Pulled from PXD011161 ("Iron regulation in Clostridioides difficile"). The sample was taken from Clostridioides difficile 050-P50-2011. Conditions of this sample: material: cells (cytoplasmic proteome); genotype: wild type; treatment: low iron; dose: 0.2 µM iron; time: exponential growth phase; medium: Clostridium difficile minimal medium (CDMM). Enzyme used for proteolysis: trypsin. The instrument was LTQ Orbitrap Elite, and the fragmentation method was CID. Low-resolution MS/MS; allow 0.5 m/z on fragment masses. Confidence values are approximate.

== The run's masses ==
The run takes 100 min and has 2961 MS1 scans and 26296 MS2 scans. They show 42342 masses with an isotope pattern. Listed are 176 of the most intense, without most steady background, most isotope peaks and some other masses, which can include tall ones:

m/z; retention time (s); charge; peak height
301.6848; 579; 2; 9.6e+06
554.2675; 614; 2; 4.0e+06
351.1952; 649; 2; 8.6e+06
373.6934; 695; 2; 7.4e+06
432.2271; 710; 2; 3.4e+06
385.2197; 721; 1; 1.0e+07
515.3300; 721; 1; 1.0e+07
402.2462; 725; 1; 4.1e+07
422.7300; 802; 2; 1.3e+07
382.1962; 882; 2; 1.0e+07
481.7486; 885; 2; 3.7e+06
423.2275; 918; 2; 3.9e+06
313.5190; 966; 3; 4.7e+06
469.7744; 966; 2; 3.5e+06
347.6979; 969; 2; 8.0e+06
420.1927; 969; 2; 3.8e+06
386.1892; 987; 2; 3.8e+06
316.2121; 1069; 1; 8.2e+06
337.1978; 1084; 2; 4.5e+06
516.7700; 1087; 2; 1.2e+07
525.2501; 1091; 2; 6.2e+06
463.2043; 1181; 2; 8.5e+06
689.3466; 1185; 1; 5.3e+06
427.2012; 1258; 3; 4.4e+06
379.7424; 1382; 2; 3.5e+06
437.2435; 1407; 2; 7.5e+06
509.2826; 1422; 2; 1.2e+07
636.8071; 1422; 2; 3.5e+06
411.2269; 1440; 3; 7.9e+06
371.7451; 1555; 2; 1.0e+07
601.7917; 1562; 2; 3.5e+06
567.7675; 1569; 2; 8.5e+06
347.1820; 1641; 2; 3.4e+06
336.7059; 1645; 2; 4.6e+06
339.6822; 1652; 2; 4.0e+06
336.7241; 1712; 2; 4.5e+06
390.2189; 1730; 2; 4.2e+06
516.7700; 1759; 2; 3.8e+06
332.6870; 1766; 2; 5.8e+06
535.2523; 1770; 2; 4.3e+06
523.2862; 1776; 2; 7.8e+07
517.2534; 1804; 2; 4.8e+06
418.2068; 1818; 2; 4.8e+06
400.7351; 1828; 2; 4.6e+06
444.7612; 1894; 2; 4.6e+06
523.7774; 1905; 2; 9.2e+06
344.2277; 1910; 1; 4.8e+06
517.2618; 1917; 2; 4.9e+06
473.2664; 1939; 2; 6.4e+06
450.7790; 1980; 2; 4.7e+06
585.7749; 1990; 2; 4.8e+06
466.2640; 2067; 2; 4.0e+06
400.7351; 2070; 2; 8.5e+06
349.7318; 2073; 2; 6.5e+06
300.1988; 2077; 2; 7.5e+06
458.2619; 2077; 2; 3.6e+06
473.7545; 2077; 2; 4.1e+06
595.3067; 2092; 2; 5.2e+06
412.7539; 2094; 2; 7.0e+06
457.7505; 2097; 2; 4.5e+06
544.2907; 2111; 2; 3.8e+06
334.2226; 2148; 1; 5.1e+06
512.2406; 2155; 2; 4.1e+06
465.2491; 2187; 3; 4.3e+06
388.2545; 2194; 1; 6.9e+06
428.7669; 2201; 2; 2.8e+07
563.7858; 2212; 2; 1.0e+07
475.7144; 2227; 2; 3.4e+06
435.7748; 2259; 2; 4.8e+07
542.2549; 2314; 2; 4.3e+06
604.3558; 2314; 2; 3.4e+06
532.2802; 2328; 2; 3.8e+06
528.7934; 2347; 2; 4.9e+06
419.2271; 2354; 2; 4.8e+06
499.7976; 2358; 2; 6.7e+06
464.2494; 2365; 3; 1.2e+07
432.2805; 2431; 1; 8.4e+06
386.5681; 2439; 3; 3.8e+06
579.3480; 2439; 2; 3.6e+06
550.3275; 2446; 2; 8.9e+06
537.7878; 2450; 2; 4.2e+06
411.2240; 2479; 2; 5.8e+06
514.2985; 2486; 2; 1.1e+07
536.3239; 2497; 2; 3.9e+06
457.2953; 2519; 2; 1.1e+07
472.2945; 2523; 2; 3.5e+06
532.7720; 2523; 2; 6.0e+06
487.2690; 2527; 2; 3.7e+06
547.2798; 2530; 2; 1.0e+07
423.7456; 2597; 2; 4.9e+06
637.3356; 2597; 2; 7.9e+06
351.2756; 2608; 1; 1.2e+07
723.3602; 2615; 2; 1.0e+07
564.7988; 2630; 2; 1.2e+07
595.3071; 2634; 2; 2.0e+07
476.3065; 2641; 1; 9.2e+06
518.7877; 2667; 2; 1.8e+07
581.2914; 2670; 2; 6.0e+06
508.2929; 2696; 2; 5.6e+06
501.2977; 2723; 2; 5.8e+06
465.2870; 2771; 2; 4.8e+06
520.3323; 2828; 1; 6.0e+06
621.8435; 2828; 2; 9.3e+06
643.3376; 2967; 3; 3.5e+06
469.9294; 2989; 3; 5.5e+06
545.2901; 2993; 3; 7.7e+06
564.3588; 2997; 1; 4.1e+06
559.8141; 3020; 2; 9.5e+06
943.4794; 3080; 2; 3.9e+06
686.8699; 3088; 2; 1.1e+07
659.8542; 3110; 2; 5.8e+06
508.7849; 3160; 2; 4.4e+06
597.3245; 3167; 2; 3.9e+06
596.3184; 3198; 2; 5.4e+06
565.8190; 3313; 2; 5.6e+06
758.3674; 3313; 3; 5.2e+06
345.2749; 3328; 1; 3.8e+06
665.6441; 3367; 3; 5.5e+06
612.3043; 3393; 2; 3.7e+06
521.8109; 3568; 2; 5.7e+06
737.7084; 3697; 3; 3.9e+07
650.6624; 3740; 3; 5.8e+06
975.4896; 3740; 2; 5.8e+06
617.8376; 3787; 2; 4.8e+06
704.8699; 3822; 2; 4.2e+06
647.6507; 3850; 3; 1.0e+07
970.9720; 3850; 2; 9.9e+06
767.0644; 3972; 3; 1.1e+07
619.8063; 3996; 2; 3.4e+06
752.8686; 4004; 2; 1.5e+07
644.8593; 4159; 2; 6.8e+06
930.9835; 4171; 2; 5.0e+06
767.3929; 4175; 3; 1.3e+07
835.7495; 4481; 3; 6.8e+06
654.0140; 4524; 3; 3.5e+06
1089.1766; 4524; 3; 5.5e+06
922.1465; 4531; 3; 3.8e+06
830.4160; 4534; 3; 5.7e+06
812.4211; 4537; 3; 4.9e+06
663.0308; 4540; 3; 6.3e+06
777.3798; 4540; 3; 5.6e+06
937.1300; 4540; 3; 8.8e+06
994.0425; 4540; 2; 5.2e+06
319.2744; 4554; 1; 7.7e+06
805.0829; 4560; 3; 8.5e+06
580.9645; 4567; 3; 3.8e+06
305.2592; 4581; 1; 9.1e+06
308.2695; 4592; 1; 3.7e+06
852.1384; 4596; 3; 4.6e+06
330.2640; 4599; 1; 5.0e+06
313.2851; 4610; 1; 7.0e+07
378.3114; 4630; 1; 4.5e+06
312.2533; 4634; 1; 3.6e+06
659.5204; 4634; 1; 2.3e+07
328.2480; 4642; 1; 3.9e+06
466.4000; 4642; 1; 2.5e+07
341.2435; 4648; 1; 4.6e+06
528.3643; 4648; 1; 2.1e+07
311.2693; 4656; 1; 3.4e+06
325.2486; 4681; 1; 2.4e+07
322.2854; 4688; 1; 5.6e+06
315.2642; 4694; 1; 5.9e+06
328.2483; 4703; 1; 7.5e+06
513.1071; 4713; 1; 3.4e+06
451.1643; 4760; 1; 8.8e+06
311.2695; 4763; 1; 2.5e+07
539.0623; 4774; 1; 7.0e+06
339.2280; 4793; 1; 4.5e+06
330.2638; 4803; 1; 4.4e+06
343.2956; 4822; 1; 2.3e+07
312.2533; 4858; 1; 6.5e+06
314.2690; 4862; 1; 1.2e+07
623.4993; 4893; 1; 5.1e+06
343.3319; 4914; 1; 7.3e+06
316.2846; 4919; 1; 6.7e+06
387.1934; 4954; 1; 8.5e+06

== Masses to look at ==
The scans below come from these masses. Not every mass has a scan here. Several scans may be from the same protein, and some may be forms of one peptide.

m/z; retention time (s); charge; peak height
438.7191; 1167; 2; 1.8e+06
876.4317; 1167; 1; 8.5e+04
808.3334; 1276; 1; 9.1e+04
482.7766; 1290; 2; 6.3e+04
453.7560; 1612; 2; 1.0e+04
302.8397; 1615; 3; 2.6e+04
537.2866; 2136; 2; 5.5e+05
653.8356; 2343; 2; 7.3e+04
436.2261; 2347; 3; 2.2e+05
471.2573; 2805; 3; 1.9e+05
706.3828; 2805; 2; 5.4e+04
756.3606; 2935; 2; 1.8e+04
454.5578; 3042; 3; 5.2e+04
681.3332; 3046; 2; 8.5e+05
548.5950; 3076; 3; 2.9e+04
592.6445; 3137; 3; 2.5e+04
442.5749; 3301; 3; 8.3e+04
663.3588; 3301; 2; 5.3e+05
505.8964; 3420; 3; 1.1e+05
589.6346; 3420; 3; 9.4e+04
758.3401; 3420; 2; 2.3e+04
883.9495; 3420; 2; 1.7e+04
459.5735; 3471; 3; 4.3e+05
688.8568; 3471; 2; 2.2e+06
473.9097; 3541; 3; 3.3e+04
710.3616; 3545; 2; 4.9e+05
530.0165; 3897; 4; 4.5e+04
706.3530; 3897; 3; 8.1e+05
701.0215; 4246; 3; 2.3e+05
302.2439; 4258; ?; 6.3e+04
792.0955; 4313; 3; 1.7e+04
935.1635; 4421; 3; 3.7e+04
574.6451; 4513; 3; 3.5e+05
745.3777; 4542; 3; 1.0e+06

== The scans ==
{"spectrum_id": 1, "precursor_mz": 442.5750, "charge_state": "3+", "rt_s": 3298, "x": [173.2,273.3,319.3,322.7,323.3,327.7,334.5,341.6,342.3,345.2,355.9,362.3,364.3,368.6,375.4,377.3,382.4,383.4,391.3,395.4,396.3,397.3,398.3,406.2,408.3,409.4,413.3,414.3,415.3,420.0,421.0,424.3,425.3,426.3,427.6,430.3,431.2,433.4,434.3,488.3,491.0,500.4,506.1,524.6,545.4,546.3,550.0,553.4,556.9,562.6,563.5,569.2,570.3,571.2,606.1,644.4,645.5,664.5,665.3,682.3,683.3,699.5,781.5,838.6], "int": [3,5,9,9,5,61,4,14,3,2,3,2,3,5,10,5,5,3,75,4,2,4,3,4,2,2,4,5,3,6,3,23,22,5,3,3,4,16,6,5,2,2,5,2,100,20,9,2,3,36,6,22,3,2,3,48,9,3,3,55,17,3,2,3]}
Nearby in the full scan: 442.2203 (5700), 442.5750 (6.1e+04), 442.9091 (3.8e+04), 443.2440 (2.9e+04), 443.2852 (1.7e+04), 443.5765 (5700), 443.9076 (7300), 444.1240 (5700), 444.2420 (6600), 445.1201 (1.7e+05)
Rank 1: YYQNIVGIVEK (0.99)
Source protein: Pyruvate:ferredoxin oxidoreductase (pfo, Q183B6)
Annotated peaks: {"545.4": "y5", "391.3": "b6(2+)", "682.3": "b5", "644.4": "y6", "569.2": "b4", "546.3": "y5+i", "683.3": "b5+i", "341.6": "b5(2+)", "375.4": "y3", "322.7": "y6(2+)", "645.5": "y6+i", "488.3": "y4", "273.3": "y5(2+)", "570.3": "b4+i", "838.6": "b7", "500.4": "y9(2+)", "781.5": "b6"}

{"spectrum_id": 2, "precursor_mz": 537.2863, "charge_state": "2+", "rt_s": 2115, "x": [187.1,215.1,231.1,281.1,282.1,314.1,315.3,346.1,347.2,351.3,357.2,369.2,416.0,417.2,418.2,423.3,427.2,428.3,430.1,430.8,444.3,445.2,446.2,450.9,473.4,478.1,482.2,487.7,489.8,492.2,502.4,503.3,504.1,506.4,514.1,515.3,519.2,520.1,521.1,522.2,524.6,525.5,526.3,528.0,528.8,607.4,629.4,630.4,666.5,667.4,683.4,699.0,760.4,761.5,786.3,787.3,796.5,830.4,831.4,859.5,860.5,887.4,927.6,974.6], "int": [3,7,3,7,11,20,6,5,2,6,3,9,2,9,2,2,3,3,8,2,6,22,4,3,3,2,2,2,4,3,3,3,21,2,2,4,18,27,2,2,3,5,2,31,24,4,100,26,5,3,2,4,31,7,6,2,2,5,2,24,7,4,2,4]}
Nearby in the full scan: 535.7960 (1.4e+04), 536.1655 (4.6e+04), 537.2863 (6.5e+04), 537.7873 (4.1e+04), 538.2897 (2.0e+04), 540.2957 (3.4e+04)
Rank 1: VDVMPANTVK (0.99)
Source protein: Pyruvate:ferredoxin oxidoreductase (pfo, Q183B6)
Annotated peaks: {"629.4": "y6", "528.0": "parent-18(2+)", "760.4": "y7", "630.4": "y6+i", "859.5": "y8", "445.2": "b4", "314.1": "b3", "417.2": "a4", "430.1": "y8(2+)", "860.5": "y8+i", "761.5": "y7+i", "215.1": "b2", "446.2": "b4+i", "515.3": "y5-17", "974.6": "y9", "427.2": "b4-18", "187.1": "a2", "927.6": "b9"}

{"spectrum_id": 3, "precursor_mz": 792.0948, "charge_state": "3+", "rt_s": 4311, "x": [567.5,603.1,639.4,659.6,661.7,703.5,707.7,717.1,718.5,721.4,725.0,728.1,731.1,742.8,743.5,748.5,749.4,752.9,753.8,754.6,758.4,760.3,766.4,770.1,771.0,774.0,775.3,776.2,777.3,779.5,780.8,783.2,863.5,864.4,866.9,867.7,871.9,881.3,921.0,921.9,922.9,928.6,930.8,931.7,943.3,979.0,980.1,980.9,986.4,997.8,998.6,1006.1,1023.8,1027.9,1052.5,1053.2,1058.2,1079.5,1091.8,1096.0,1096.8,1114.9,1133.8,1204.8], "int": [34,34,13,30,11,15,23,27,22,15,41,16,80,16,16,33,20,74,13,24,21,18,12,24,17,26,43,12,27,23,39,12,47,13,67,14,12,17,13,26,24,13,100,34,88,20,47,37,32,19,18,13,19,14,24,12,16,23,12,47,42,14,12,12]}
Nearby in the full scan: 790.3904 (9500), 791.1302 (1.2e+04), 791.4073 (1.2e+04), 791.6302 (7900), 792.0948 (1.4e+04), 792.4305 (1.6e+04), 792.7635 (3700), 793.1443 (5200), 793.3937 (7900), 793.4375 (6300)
Rank 1: LASGSVQEVADIAPVAHLAAIEGR (0.60)
Source protein: Pyruvate:ferredoxin oxidoreductase (pfo, Q183B6), if the peptide is right
Annotated peaks: {"930.8": "y18(2+)", "731.1": "y22(3+)", "866.9": "y17(2+)", "1096.0": "y22(2+)", "980.1": "y19(2+)", "603.1": "y12(2+)", "567.5": "y11(2+)", "659.6": "y13(2+)", "717.1": "y14(2+)", "1023.8": "y20(2+)", "1133.8": "y11", "1204.8": "y12"}

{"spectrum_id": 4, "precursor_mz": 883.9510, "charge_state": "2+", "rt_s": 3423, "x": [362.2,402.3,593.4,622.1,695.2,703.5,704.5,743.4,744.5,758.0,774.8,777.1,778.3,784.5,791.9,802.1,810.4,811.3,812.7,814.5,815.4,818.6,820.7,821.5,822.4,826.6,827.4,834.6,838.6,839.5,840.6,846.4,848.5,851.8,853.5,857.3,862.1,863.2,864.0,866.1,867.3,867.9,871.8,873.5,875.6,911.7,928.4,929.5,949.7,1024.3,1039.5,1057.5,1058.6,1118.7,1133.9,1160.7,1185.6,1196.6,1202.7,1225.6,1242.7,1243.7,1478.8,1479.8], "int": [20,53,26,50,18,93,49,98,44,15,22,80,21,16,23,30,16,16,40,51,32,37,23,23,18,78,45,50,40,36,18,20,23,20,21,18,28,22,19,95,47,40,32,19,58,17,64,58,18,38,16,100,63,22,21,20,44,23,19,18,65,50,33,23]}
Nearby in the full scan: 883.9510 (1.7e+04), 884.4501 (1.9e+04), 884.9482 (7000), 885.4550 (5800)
Rank 1: DVFYGKENAPMIIGGR (0.99)
Source protein: Pyruvate:ferredoxin oxidoreductase (pfo, Q183B6)
Annotated peaks: {"1057.5": "y10", "743.4": "y7", "703.5": "y13(2+)", "777.1": "y14(2+)", "826.6": "y15(2+)", "1242.7": "y12", "928.4": "y9", "1058.6": "y10+i", "402.3": "y4", "814.5": "y8", "1243.7": "y12+i", "622.1": "y12(2+)", "744.5": "y7+i", "1185.6": "y11", "1024.3": "b9", "1478.8": "b13", "815.4": "y8+i", "593.4": "y11(2+)", "1479.8": "b13+i", "362.2": "b3", "1225.6": "y12-17", "1039.5": "y10-18"}

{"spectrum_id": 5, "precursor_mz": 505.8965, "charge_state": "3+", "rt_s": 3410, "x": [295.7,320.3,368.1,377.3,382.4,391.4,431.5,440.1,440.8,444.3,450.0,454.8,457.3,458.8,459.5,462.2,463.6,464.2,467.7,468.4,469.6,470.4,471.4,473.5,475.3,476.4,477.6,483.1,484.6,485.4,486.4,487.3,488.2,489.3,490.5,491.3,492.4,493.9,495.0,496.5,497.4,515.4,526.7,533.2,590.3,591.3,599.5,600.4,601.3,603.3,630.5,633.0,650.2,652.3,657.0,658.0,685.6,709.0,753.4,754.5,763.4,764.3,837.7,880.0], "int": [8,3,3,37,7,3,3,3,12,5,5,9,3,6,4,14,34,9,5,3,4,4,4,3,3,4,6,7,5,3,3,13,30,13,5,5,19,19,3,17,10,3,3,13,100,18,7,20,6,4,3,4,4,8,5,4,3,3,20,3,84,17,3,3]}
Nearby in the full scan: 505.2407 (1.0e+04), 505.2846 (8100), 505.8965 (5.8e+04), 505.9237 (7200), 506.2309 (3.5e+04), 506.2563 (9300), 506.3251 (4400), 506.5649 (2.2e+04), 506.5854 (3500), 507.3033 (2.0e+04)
Rank 1: HSLFDYYGAEDAK (0.99)
Source protein: Pyruvate:ferredoxin oxidoreductase (pfo, Q183B6)
Annotated peaks: {"590.3": "y6", "763.4": "b6", "377.3": "y7(2+)", "463.6": "b7(2+)", "600.4": "b5", "753.4": "y7", "492.4": "b8(2+)", "591.3": "y6+i", "764.3": "b6+i", "462.2": "y4", "533.2": "y5", "454.8": "b7-18(2+)", "295.7": "y6(2+)", "458.8": "y8(2+)", "601.3": "b5+i", "754.5": "y7+i"}

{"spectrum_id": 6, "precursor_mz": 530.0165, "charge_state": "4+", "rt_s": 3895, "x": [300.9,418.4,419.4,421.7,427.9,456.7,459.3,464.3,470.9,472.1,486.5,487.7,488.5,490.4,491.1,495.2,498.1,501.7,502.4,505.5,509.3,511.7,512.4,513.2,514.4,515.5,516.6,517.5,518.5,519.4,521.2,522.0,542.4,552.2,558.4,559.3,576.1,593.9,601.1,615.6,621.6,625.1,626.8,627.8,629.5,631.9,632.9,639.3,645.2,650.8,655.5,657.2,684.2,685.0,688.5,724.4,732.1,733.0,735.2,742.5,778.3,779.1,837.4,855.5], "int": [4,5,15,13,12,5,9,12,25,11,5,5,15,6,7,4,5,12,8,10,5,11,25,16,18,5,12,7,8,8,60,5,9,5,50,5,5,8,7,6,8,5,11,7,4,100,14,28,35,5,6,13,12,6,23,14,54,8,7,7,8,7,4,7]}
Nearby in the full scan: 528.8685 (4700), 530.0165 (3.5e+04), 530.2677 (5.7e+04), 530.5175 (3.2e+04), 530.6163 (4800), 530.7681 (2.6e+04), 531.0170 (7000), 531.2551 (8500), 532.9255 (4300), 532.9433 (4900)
Rank 1: ALASQALSIFGDHQDVM[Oxidation]AAR (0.99)
Source protein: Pyruvate:ferredoxin oxidoreductase (pfo, Q183B6)
Annotated peaks: {"631.9": "y11(2+)", "521.2": "b11-18(2+)", "732.1": "y13(2+)", "558.4": "y10(2+)", "645.2": "y18(3+)", "688.5": "y12(2+)", "488.5": "y13(3+)", "724.4": "b8-18", "421.7": "y11(3+)", "501.7": "b10(2+)", "464.3": "y4", "542.4": "b6", "778.3": "b15(2+)", "621.6": "y17(3+)", "742.5": "b8", "855.5": "b9", "655.5": "b7", "837.4": "b9-18"}

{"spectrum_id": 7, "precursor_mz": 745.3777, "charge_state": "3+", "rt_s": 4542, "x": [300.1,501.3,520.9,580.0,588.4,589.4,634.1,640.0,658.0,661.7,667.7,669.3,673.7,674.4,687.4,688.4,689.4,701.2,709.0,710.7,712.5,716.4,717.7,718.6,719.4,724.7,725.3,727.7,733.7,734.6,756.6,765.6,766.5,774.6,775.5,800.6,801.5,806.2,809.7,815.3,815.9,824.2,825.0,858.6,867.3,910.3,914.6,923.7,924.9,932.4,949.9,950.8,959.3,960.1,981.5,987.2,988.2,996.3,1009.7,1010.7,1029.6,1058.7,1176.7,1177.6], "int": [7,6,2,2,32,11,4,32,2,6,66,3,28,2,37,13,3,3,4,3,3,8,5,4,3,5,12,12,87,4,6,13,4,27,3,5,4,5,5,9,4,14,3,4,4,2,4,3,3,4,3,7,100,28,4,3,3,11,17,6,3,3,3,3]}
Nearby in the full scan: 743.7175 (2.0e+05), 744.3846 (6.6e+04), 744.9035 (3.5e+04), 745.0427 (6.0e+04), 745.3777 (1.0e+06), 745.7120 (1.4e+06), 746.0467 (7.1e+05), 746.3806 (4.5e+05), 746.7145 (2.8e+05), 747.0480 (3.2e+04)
Rank 1: DTTPSDIKTVFDNLVSEQPK (0.99)
Source protein: Pyruvate:ferredoxin oxidoreductase (pfo, Q183B6)
Annotated peaks: {"959.3": "y17(2+)", "687.4": "y6", "640.0": "y17(3+)", "588.4": "y5", "673.7": "y18(3+)", "774.6": "b14(2+)", "1009.7": "y18(2+)", "824.2": "b15(2+)", "688.4": "y6+i", "765.6": "b14-18(2+)", "996.3": "b18(2+)", "589.4": "y5+i", "501.3": "y4", "809.7": "y14(2+)", "914.6": "y8", "1176.7": "y10", "1029.6": "y9", "1058.7": "b10", "669.3": "y6-18", "1177.6": "y10+i"}

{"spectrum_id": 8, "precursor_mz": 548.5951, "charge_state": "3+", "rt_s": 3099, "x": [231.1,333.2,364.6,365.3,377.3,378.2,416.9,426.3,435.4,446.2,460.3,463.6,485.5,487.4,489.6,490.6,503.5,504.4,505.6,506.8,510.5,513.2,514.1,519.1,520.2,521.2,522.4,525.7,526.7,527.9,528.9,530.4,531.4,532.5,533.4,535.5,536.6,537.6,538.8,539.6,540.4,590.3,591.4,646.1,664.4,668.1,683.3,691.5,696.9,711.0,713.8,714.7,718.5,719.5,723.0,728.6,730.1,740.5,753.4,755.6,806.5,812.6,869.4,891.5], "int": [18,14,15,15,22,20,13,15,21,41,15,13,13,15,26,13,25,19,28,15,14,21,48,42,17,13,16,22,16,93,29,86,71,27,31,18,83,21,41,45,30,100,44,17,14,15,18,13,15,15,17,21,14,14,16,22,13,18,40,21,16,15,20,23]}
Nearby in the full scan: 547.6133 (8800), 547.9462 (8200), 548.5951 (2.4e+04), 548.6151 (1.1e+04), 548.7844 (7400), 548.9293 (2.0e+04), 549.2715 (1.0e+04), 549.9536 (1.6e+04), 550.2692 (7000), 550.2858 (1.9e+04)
Against scan 5, this peptide measures about 128.10 Da heavier. Recurring here: scan 5's y5, y6, y7 and y7(2+). Shifted by that mass, divided by the ion's charge: that scan's b5 to 728.6 (b6 here), b6 to 891.5 (b7 here), b7(2+) to 527.9 (b8(2+) here).
Rank 1: KHSLFDYYGAEDAK (0.99)
Source protein: Pyruvate:ferredoxin oxidoreductase (pfo, Q183B6)
Annotated peaks: {"590.3": "y6", "527.9": "b8(2+)", "591.4": "y6+i", "446.2": "b7(2+)", "753.4": "y7", "533.4": "y5", "891.5": "b7", "377.3": "y7(2+)", "728.6": "b6", "333.2": "y3"}

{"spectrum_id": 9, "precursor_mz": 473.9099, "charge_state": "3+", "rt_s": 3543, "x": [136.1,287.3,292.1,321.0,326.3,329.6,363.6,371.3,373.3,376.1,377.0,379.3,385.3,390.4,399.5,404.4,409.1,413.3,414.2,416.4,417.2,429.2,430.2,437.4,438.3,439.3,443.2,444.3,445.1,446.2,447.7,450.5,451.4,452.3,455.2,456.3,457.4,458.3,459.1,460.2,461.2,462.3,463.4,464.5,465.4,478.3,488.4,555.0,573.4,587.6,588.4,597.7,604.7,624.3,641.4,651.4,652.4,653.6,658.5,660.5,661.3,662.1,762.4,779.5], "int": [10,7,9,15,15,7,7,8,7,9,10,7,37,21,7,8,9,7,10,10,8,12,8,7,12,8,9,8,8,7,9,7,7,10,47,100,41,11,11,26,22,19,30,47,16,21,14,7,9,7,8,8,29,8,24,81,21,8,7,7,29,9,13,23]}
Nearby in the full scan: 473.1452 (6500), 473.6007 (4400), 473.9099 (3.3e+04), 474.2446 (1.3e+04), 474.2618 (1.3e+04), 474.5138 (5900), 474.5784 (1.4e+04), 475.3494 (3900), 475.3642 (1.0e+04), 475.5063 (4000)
Rank 1: QSYVYQYDLLK (0.99)
Source protein: Pyruvate:ferredoxin oxidoreductase (pfo, Q183B6)
Annotated peaks: {"651.4": "y5", "385.3": "b6(2+)", "641.4": "b5", "779.5": "y6", "652.4": "y5+i", "390.4": "y6(2+)", "478.3": "b4", "326.3": "y5(2+)", "488.4": "y4", "762.4": "y6-17", "136.1": "imm Y", "379.3": "b3", "373.3": "y3"}

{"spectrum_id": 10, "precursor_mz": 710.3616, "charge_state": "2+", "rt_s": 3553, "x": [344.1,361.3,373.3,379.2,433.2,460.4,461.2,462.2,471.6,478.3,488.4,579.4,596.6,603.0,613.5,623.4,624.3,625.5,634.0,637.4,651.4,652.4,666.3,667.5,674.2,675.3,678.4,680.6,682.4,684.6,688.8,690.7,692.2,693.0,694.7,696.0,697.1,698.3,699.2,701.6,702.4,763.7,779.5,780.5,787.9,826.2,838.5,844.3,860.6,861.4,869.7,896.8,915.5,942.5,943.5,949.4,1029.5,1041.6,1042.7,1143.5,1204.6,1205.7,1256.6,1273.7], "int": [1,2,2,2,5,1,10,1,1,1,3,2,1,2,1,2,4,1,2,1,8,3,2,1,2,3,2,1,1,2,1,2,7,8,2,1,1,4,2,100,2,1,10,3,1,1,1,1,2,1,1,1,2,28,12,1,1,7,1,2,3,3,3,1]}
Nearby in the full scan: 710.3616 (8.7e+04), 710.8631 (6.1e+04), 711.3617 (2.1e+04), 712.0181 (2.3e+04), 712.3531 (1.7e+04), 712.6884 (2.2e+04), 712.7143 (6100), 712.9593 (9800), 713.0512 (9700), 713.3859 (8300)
Same neutral mass as scan 9, at another charge and at about the same time. Recurring here: that scan's b3, y4, y5 and y6.
Rank 1: QSYVYQYDLLK (0.99)
Source protein: Pyruvate:ferredoxin oxidoreductase (pfo, Q183B6)
Annotated peaks: {"701.6": "parent-18(2+)", "942.5": "y7", "943.5": "y7+i", "779.5": "y6", "461.2": "b4-17", "651.4": "y5", "1041.6": "y8", "624.3": "b5-17", "1204.6": "y9", "1205.7": "y9+i", "488.4": "y4", "780.5": "y6+i", "652.4": "y5+i", "1256.6": "b10-17", "379.2": "b3", "603.0": "y9(2+)", "1042.7": "y8+i", "625.5": "b5-17+i", "462.2": "b4-17+i"}

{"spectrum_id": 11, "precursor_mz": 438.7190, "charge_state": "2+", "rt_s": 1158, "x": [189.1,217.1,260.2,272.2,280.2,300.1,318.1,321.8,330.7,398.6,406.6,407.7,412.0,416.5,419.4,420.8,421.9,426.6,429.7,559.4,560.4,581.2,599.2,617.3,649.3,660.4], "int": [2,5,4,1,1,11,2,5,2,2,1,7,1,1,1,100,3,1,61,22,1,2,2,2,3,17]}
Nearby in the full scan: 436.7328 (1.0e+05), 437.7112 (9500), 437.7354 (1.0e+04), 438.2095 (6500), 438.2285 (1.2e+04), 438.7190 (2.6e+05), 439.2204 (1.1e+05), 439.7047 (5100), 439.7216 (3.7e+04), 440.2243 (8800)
Rank 1: DTTPSDIK (0.90)
Source protein: Pyruvate:ferredoxin oxidoreductase (pfo, Q183B6)
Annotated peaks: {"429.7": "parent-18(2+)", "559.4": "y5", "660.4": "y6", "300.1": "b3-18", "321.8": "y6-18(2+)", "217.1": "b2", "260.2": "y2", "318.1": "b3", "560.4": "y5+i"}

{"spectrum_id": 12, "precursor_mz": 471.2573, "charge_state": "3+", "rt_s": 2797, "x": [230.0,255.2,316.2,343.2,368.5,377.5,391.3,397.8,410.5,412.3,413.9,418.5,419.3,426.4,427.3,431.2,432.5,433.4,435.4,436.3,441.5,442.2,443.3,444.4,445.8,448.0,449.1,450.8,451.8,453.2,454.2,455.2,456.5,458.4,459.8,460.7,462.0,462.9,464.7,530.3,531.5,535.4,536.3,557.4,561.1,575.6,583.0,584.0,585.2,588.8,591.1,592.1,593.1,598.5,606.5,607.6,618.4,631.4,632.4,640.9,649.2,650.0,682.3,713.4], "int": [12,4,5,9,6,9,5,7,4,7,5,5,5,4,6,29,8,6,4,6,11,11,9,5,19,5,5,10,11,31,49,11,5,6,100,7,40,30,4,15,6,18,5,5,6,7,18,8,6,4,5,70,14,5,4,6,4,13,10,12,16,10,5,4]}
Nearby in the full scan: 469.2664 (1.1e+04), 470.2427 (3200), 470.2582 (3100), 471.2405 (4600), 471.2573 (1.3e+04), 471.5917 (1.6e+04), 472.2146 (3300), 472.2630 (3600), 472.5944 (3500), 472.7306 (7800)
Rank 1: NDIKFYTVNAVK (0.99)
Source protein: Pyruvate:ferredoxin oxidoreductase (pfo, Q183B6)
Annotated peaks: {"592.1": "y10(2+)", "454.2": "b4-17", "453.2": "b4-18", "431.2": "y4", "535.4": "y9(2+)", "530.3": "y5", "631.4": "y6", "230.0": "b2", "455.2": "b4-17+i", "343.2": "b3", "397.8": "y7(2+)", "531.5": "y5+i", "391.3": "b6(2+)", "316.2": "y6(2+)", "618.4": "b5"}

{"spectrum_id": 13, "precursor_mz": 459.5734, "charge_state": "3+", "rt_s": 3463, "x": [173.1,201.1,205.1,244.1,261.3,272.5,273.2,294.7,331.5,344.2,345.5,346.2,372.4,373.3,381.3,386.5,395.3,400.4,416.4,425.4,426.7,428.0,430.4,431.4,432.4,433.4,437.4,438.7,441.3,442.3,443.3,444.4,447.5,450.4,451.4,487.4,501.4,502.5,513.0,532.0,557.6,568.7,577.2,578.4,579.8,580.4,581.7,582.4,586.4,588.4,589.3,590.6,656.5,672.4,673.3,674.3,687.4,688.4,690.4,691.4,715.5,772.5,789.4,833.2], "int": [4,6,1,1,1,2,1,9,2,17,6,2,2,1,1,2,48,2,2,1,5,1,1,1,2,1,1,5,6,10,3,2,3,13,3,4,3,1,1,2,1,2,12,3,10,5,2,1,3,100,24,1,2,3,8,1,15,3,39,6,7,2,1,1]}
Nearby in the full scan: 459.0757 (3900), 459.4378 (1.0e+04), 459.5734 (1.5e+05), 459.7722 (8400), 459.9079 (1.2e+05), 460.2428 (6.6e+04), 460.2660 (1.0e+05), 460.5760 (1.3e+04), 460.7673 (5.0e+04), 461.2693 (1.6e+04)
Relative to scan 7, the neutral mass is about 857.41 Da lighter. Recurring here: scan 7's y4, y5 and y6. Moved by the same mass, divided by the ion's charge: that scan's b10 to 201.1 (b2 here), b15(2+) to 395.3 (b7(2+) here).
Rank 1: TVFDNLVSEQPK (0.99)
Source protein: Pyruvate:ferredoxin oxidoreductase (pfo, Q183B6)
Annotated peaks: {"588.4": "y5", "395.3": "b7(2+)", "690.4": "b6", "589.3": "y5+i", "344.2": "y6(2+)", "687.4": "y6", "577.2": "b5", "579.8": "y10-18(2+)", "294.7": "y5(2+)", "673.3": "b6-17", "691.4": "b6+i", "201.1": "b2", "438.7": "b8(2+)", "173.1": "a2", "672.4": "b6-18", "688.4": "y6+i", "501.4": "y4", "578.4": "b5+i", "674.3": "b6-17+i", "502.5": "y4+i"}

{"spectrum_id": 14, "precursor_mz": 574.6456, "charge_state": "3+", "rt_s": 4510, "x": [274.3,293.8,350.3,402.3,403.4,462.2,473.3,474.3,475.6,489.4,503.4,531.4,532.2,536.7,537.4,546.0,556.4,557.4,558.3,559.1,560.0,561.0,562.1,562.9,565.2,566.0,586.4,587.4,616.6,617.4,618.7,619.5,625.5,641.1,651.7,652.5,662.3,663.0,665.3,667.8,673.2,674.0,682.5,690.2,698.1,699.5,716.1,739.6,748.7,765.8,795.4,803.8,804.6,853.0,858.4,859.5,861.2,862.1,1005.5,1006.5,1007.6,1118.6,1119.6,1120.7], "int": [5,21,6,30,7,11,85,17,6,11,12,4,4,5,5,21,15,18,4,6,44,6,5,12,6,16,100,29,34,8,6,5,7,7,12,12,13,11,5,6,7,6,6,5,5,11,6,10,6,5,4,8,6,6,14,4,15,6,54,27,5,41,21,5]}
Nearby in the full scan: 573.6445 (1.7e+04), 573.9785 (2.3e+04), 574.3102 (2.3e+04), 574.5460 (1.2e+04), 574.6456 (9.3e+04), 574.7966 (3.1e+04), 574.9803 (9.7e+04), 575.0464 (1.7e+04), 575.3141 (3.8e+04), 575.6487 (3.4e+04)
Rank 1: EPTASFKDFILAQVR (0.99)
Source protein: Pyruvate:ferredoxin oxidoreductase (pfo, Q183B6)
Annotated peaks: {"586.4": "y5", "473.3": "y4", "1005.5": "b9-18", "560.0": "b10-18(2+)", "1118.6": "b10-18", "616.6": "b11-18(2+)", "402.3": "y3", "587.4": "y5+i", "1006.5": "b9-18+i", "1119.6": "b10-18+i", "293.8": "y5(2+)", "474.3": "y4+i", "858.4": "b8-18", "662.3": "y11(2+)", "503.4": "b9-18(2+)", "699.5": "y6", "739.6": "y13-18(2+)", "625.5": "b11(2+)", "403.4": "y3+i", "682.5": "y6-17", "350.3": "y6(2+)", "748.7": "y13(2+)", "274.3": "y2", "698.1": "y12(2+)"}

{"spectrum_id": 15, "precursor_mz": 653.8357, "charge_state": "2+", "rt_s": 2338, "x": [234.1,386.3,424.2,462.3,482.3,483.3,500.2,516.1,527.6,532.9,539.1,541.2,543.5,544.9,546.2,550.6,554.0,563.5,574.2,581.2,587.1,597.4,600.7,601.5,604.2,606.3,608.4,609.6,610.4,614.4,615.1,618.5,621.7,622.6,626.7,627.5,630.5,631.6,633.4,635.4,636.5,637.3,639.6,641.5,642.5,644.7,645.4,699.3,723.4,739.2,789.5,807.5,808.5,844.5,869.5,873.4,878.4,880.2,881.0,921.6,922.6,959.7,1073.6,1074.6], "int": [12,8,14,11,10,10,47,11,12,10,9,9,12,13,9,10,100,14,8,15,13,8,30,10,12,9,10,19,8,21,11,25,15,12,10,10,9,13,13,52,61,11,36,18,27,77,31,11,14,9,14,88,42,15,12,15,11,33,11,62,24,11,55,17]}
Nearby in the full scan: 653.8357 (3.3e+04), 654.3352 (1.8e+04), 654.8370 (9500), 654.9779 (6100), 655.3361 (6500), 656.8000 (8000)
Rank 1: AEGKNPFTLDSK (0.99)
Source protein: Pyruvate:ferredoxin oxidoreductase (pfo, Q183B6)
Annotated peaks: {"554.0": "y10(2+)", "807.5": "y7", "644.7": "parent-18(2+)", "921.6": "y8", "1073.6": "b10", "500.2": "b5", "808.5": "y7+i", "618.5": "y11(2+)", "922.6": "y8+i", "1074.6": "b10+i", "563.5": "y5", "789.5": "y7-18", "234.1": "y2", "462.3": "y4", "483.3": "b5-17", "482.3": "b5-18", "386.3": "b4", "597.4": "b6"}

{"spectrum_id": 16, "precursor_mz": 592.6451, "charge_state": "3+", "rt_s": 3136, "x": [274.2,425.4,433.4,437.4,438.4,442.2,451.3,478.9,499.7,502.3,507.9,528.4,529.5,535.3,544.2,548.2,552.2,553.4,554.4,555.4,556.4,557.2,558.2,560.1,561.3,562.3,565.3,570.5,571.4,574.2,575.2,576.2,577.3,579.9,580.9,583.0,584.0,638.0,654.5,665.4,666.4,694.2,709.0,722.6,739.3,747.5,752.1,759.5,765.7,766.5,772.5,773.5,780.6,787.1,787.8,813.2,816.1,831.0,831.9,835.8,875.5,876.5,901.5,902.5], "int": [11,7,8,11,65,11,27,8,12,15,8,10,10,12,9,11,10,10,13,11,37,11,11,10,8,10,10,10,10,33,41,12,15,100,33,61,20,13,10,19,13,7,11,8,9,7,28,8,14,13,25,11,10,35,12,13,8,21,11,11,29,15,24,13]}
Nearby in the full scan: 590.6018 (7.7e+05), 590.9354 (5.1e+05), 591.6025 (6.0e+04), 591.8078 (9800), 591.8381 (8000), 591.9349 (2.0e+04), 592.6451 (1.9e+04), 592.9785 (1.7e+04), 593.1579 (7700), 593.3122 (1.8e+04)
Rank 1: TKE[Methyl]PGSTGEPLYLDVR (0.55); or TKEPGSTGE[Methyl]PLYLDVR (0.20); or TK[Methyl]EPGSTGEPLYLDVR (0.10)
The doubt is over which residue is modified.
Source protein: Pyruvate:ferredoxin oxidoreductase (pfo, Q183B6)
Annotated peaks, taking the likeliest candidate: {"438.4": "y7(2+)", "556.4": "b11(2+)", "875.5": "y7", "752.1": "b14(2+)", "451.3": "b9(2+)", "772.5": "b8", "901.5": "b9", "665.4": "y5", "876.5": "y7+i", "502.3": "y4", "902.5": "b9+i", "638.0": "b12(2+)", "274.2": "y2", "773.5": "b8+i"}

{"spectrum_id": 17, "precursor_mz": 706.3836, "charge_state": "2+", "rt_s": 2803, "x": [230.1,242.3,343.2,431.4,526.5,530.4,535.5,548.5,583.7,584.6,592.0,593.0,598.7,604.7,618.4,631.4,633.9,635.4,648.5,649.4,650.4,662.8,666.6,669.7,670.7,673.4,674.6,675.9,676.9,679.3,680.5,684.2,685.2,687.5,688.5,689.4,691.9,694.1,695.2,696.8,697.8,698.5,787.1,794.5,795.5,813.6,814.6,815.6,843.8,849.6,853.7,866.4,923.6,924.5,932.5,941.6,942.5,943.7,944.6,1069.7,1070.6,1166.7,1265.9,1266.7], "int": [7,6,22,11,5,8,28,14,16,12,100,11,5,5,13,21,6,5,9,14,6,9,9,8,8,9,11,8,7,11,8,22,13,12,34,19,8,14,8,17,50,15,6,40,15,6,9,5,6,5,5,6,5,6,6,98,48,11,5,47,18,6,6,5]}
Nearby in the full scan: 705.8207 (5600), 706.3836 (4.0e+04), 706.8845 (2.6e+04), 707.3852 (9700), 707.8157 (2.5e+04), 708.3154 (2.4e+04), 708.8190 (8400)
Same neutral mass as scan 12, in a different charge state and at about the same time. Recurring here: that scan's b2, b3, b5, y4, y5, y6, y9(2+) and y10(2+).
Rank 1: NDIKFYTVNAVK (0.99)
Source protein: Pyruvate:ferredoxin oxidoreductase (pfo, Q183B6)
Annotated peaks: {"592.0": "y10(2+)", "941.6": "y8", "697.8": "parent-18(2+)", "942.5": "y8+i", "1069.7": "y9", "794.5": "y7", "535.5": "y9(2+)", "343.2": "b3", "631.4": "y6", "1070.6": "y9+i", "795.5": "y7+i", "649.4": "y11(2+)", "548.5": "b9(2+)", "618.4": "b5", "431.4": "y4", "530.4": "y5", "230.1": "b2", "1265.9": "b11", "924.5": "y8-17", "1166.7": "b10", "1266.7": "b11+i", "923.6": "y8-18"}

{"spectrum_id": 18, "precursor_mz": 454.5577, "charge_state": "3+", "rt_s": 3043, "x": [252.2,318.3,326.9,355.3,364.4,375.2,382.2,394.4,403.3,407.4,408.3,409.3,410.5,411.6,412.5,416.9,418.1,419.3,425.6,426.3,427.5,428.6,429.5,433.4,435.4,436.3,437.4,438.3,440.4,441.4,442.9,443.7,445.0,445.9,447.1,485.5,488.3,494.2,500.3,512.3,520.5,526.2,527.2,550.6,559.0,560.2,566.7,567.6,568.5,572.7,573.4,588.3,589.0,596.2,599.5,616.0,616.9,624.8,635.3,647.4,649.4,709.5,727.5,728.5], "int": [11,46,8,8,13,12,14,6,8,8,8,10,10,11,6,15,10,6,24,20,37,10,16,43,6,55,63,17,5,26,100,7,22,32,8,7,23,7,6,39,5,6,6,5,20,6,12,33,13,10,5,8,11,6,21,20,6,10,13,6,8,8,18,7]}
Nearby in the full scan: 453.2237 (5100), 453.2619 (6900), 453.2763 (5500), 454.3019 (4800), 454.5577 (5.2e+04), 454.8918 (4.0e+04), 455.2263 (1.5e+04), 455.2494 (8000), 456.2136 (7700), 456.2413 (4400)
Rank 1: INM[Oxidation]IM[Oxidation]QSAFFK (0.99)
Source protein: Pyruvate:ferredoxin oxidoreductase (pfo, Q183B6)
Annotated peaks: {"318.3": "b5(2+)", "512.3": "y4", "567.6": "y9(2+)", "441.4": "y3", "488.3": "b4", "599.5": "y5 or b10-18(2+)", "727.5": "y6", "416.9": "b7-18(2+)", "382.2": "b6(2+)", "635.3": "b5", "364.4": "y6(2+)", "375.2": "b3", "624.8": "y10(2+)", "728.5": "y6+i"}

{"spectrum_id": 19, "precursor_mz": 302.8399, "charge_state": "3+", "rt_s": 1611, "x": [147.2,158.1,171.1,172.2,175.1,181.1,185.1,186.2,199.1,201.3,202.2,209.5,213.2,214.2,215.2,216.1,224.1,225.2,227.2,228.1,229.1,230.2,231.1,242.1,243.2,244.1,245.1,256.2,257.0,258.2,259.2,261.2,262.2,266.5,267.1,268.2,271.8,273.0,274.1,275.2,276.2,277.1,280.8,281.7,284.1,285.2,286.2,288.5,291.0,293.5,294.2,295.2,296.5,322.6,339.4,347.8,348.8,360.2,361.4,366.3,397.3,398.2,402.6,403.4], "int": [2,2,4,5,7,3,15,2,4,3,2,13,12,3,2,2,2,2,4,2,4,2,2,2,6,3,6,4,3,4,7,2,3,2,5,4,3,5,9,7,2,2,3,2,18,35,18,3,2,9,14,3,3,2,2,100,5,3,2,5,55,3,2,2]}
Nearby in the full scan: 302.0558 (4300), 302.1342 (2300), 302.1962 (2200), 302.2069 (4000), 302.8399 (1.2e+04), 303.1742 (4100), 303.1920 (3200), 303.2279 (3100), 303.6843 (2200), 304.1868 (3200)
Rank 1: IVFEDKR (0.95)
Source protein: DNA gyrase subunit B (gyrB, A0AAX3GZV7)
Annotated peaks: {"347.8": "y5(2+)", "397.3": "y6(2+)", "285.2": "y2-18", "185.1": "a2", "209.5": "y3(2+)", "213.2": "b2", "274.1": "y4(2+)", "175.1": "y1", "360.2": "b3"}

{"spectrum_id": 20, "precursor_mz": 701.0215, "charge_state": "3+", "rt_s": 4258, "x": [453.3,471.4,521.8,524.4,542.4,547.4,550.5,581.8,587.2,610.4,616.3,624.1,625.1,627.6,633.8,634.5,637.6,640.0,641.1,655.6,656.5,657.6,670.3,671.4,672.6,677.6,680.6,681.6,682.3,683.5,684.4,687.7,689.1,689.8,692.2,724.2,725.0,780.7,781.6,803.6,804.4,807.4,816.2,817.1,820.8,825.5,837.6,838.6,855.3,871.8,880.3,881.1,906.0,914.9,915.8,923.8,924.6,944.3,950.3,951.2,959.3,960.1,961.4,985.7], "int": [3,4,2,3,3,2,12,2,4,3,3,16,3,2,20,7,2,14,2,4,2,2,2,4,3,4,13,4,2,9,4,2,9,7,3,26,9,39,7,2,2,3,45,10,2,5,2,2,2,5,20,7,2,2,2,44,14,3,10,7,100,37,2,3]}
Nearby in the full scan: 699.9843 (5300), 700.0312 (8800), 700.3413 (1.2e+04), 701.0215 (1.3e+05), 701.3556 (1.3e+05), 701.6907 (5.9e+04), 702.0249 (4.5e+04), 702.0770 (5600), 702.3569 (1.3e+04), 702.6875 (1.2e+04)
Relative to scan 6, the neutral mass is about 15.99 Da lighter. Recurring here: that scan's b6. Moved by the same mass, divided by the ion's charge: scan 6's y10(2+) to 550.5, y11(2+) to 624.1, y12(2+) to 680.6, y13(2+) to 724.2, y18(3+) to 640.0.
Rank 1: ALASQALSIFGDHQDVMAAR (0.99)
Source protein: Pyruvate:ferredoxin oxidoreductase (pfo, Q183B6)
Annotated peaks: {"959.3": "y18(2+)", "816.2": "y15(2+)", "923.8": "y17(2+)", "780.7": "y14(2+)", "724.2": "y13(2+)", "880.3": "y16(2+)", "624.1": "y11(2+)", "640.0": "y18(3+)", "680.6": "y12(2+)", "550.5": "y10(2+)", "542.4": "b6"}

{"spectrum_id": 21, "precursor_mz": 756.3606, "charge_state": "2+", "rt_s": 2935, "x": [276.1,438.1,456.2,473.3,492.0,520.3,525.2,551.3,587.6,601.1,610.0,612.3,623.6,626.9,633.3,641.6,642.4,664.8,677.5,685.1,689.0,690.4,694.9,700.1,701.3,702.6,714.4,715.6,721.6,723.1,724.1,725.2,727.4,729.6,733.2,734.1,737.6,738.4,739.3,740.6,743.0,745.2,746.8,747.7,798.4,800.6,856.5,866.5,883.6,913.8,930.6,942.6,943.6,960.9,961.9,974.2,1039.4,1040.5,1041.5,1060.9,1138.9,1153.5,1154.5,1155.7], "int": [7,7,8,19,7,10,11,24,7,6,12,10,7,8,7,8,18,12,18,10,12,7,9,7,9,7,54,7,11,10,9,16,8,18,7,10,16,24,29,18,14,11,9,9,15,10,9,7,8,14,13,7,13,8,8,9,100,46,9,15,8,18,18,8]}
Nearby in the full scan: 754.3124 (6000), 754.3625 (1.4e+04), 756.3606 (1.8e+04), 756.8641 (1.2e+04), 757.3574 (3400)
Rank 1: GTAQN[Deamidated]PDIYFQTR (0.80); or GTAQ[Deamidated]NPDIYFQTR (0.20)
The doubt is over which residue is modified.
Source protein: Pyruvate:ferredoxin oxidoreductase (pfo, Q183B6)
Annotated peaks, taking the likeliest candidate: {"1039.4": "y8", "714.4": "y5", "1040.5": "y8+i", "551.3": "y4", "473.3": "b5", "677.5": "y11(2+)", "1154.5": "y9", "798.4": "b8", "520.3": "y8(2+)", "1155.7": "y9+i", "456.2": "b5-17", "715.6": "y5+i", "276.1": "y2", "942.6": "y7"}

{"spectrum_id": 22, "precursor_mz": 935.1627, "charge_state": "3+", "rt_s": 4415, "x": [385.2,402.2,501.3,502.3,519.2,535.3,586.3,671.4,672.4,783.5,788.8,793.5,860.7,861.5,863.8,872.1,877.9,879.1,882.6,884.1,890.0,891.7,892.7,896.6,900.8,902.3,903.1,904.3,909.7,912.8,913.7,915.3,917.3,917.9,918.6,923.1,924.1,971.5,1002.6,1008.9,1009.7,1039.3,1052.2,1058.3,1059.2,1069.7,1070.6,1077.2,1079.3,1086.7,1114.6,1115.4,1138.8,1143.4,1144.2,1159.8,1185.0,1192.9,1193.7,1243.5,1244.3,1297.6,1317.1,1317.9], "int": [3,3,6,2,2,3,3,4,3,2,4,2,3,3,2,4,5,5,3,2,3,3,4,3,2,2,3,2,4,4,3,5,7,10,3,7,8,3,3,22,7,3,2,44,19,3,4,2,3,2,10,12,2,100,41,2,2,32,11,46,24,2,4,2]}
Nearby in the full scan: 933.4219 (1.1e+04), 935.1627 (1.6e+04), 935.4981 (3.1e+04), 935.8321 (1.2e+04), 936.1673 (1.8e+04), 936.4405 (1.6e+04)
Rank 1: NGFTVGIVDDVTNTSLTPSEPIKIASK (0.90)
Source protein: Pyruvate:ferredoxin oxidoreductase (pfo, Q183B6)
Annotated peaks: {"1143.4": "y22(2+)", "1243.5": "y24(2+)", "1058.3": "y20(2+)", "1192.9": "y23(2+)", "1008.9": "y19(2+)", "1114.6": "y21(2+)", "501.3": "b5-18", "671.4": "b7-18", "402.2": "b4-18", "1069.7": "y10", "519.2": "b5", "793.5": "y15(2+)"}

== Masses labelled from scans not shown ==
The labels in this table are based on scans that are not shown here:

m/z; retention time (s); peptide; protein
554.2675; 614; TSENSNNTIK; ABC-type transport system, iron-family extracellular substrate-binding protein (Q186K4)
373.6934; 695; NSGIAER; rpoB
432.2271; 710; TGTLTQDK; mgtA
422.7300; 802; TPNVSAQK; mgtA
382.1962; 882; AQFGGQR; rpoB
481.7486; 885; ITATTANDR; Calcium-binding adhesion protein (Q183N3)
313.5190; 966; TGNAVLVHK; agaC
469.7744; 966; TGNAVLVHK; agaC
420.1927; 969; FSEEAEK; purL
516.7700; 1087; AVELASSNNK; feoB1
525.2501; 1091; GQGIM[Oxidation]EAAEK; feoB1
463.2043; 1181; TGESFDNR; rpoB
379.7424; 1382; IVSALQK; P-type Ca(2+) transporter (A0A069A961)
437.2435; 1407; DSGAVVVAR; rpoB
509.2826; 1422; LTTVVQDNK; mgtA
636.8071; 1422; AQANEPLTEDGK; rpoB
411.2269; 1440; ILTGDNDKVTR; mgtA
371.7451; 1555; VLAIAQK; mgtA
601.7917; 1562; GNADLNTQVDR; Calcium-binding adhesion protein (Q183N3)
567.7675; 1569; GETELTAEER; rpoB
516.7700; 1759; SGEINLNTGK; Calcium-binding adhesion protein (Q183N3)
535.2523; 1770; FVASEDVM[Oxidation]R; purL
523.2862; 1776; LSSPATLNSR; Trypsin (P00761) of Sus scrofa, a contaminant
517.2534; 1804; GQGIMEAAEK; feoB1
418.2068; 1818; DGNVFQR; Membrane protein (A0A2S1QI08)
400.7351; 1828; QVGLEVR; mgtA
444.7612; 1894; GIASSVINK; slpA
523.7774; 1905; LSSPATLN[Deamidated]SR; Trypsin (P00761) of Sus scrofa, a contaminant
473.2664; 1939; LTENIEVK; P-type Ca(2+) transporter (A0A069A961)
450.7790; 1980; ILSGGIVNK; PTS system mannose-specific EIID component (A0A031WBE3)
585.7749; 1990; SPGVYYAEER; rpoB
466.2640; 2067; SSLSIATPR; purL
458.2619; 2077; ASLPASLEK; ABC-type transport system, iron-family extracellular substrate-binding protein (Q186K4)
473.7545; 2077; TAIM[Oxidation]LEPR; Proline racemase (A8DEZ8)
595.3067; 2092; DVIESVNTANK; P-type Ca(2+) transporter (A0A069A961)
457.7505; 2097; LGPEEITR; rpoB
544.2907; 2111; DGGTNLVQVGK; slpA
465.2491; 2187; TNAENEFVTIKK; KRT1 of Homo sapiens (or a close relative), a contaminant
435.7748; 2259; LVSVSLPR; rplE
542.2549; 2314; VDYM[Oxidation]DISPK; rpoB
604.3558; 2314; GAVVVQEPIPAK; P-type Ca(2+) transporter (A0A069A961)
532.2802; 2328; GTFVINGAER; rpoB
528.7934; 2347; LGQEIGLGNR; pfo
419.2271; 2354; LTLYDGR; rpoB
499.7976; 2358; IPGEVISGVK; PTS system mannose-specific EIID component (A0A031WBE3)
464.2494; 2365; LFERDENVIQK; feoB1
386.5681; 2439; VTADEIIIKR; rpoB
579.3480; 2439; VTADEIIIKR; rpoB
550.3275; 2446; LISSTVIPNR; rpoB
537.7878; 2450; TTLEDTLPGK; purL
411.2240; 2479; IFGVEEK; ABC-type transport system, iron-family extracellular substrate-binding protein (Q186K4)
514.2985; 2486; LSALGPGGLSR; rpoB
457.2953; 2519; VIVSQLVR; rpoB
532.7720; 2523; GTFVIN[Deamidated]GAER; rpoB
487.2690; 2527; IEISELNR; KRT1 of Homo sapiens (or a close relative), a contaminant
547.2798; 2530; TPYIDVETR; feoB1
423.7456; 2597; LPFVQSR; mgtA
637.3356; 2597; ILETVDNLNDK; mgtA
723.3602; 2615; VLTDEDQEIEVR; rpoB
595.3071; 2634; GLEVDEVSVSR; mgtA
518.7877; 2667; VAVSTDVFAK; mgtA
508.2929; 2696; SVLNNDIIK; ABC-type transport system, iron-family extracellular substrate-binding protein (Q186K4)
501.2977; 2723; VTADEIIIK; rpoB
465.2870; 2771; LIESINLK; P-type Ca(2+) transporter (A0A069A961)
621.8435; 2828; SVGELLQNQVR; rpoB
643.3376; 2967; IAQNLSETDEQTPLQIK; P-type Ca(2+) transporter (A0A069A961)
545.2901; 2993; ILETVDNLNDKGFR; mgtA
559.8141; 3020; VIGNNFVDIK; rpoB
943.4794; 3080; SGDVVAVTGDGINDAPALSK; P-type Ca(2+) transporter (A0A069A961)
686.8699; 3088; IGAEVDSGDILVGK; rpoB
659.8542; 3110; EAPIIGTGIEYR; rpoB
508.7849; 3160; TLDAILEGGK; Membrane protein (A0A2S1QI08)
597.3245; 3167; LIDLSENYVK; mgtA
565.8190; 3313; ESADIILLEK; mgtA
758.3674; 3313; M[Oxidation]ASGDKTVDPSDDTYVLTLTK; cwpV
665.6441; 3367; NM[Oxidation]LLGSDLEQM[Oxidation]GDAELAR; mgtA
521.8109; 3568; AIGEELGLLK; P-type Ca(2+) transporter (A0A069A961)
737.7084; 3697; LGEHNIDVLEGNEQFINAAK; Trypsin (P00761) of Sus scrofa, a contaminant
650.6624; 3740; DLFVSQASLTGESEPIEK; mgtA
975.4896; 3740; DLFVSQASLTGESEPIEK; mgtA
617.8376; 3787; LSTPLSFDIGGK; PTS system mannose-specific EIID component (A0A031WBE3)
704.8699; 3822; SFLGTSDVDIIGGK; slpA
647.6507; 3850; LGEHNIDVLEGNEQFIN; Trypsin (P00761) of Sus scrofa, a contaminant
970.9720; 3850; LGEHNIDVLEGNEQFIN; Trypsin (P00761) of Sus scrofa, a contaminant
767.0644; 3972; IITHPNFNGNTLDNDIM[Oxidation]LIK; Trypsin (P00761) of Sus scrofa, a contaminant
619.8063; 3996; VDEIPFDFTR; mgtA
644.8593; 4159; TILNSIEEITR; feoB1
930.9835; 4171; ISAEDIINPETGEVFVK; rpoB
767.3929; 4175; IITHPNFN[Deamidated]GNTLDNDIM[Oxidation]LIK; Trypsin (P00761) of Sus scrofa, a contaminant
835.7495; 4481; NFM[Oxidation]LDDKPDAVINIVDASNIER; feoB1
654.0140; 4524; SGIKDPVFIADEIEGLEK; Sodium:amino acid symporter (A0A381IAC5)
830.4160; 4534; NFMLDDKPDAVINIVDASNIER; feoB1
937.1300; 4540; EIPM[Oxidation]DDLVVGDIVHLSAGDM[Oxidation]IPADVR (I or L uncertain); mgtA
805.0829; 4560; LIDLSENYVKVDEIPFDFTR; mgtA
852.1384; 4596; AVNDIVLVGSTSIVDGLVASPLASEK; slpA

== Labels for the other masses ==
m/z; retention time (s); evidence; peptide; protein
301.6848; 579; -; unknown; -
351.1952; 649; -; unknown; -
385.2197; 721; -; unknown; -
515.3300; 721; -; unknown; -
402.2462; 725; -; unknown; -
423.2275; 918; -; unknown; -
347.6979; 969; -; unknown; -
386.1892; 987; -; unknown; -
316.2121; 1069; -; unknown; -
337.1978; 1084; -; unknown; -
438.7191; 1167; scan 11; DTTPSDIK; pfo
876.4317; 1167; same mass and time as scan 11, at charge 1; DTTPSDIK; pfo
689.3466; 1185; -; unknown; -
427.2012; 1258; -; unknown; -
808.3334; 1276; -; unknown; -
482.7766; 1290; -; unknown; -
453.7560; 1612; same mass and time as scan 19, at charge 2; IVFEDKR; gyrB
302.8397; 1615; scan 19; IVFEDKR; gyrB
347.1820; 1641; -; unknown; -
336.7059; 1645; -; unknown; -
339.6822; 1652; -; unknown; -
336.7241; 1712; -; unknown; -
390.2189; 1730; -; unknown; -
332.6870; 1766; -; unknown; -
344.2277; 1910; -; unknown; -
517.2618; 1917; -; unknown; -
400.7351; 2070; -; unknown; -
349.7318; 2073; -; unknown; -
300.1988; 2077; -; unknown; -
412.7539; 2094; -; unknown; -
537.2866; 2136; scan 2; VDVMPANTVK; pfo
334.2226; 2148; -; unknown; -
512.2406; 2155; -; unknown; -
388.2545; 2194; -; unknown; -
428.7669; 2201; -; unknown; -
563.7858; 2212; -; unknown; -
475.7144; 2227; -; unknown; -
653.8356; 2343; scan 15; AEGKNPFTLDSK; pfo
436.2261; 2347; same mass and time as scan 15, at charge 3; AEGKNPFTLDSK; pfo
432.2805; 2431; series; likely a PEG-type polymer or detergent, in a series 44.026 Da apart in neutral mass; -
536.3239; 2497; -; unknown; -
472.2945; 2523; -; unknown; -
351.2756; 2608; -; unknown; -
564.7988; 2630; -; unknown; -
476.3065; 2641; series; likely a PEG-type polymer or detergent, in a series 44.026 Da apart in neutral mass; -
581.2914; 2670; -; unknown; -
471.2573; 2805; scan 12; NDIKFYTVNAVK; pfo
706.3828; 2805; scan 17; NDIKFYTVNAVK; pfo
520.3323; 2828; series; likely a PEG-type polymer or detergent, in a series 44.026 Da apart in neutral mass; -
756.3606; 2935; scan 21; GTAQN[Deamidated]PDIYFQTR (site uncertain); pfo
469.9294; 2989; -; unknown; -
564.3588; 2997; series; likely a PEG-type polymer or detergent, in a series 44.026 Da apart in neutral mass; -
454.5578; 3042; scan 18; INM[Oxidation]IM[Oxidation]QSAFFK; pfo
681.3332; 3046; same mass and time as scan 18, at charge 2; INM[Oxidation]IM[Oxidation]QSAFFK; pfo
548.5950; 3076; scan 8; KHSLFDYYGAEDAK; pfo
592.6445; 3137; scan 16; TKE[Methyl]PGSTGEPLYLDVR (site uncertain); pfo
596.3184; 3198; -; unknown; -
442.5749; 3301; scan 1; YYQNIVGIVEK; pfo
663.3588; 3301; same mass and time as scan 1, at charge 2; YYQNIVGIVEK; pfo
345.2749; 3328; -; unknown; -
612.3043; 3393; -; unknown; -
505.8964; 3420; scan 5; HSLFDYYGAEDAK; pfo
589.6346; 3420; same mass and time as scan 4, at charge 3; DVFYGKENAPMIIGGR; pfo
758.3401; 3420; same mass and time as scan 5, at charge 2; HSLFDYYGAEDAK; pfo
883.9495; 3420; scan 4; DVFYGKENAPMIIGGR; pfo
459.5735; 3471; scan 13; TVFDNLVSEQPK; pfo
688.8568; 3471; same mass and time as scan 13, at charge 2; TVFDNLVSEQPK; pfo
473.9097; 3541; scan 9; QSYVYQYDLLK; pfo
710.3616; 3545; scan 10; QSYVYQYDLLK; pfo
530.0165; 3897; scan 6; ALASQALSIFGDHQDVM[Oxidation]AAR; pfo
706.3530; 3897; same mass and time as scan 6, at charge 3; ALASQALSIFGDHQDVM[Oxidation]AAR; pfo
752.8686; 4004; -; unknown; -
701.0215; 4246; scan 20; ALASQALSIFGDHQDVMAAR; pfo
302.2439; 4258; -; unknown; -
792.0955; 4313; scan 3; LASGSVQEVADIAPVAHLAAIEGR (uncertain); pfo, if the peptide is right
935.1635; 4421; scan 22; NGFTVGIVDDVTNTSLTPSEPIKIASK; pfo
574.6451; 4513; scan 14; EPTASFKDFILAQVR; pfo
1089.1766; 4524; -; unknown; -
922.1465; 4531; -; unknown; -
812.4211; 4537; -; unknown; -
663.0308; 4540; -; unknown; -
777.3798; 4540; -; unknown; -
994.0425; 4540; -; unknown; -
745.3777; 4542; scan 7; DTTPSDIKTVFDNLVSEQPK; pfo
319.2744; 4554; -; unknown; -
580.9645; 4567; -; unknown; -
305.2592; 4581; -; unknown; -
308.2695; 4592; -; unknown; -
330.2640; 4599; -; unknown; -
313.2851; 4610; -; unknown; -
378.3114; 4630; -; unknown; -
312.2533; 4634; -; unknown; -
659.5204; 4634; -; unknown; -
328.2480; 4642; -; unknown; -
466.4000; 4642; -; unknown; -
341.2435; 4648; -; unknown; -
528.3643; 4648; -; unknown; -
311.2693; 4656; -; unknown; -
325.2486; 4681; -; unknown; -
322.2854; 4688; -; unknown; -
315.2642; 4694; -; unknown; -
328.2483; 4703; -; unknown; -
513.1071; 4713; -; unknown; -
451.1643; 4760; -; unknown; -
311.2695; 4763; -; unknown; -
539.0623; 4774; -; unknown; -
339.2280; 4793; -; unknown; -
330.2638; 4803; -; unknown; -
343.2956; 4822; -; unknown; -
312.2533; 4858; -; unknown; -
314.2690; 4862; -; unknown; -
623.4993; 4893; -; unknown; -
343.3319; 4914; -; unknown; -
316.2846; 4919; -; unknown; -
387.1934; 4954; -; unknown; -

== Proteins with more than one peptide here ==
- Scans 1, 2, 4, 5, 6, 7, 8, 9, 10, 11, 12, 13, 14, 15, 16, 17, 18, 20, 21 and 22: 17 peptides of Pyruvate:ferredoxin oxidoreductase (pfo, Q183B6). These scans cover residues 115-134, 217-229, 235-245, 257-270, 330-361, 368-414, 491-501, 535-546, 557-567, 791-800 and 1118-1144 of its 1179 residues. Scan 3 may belong here too.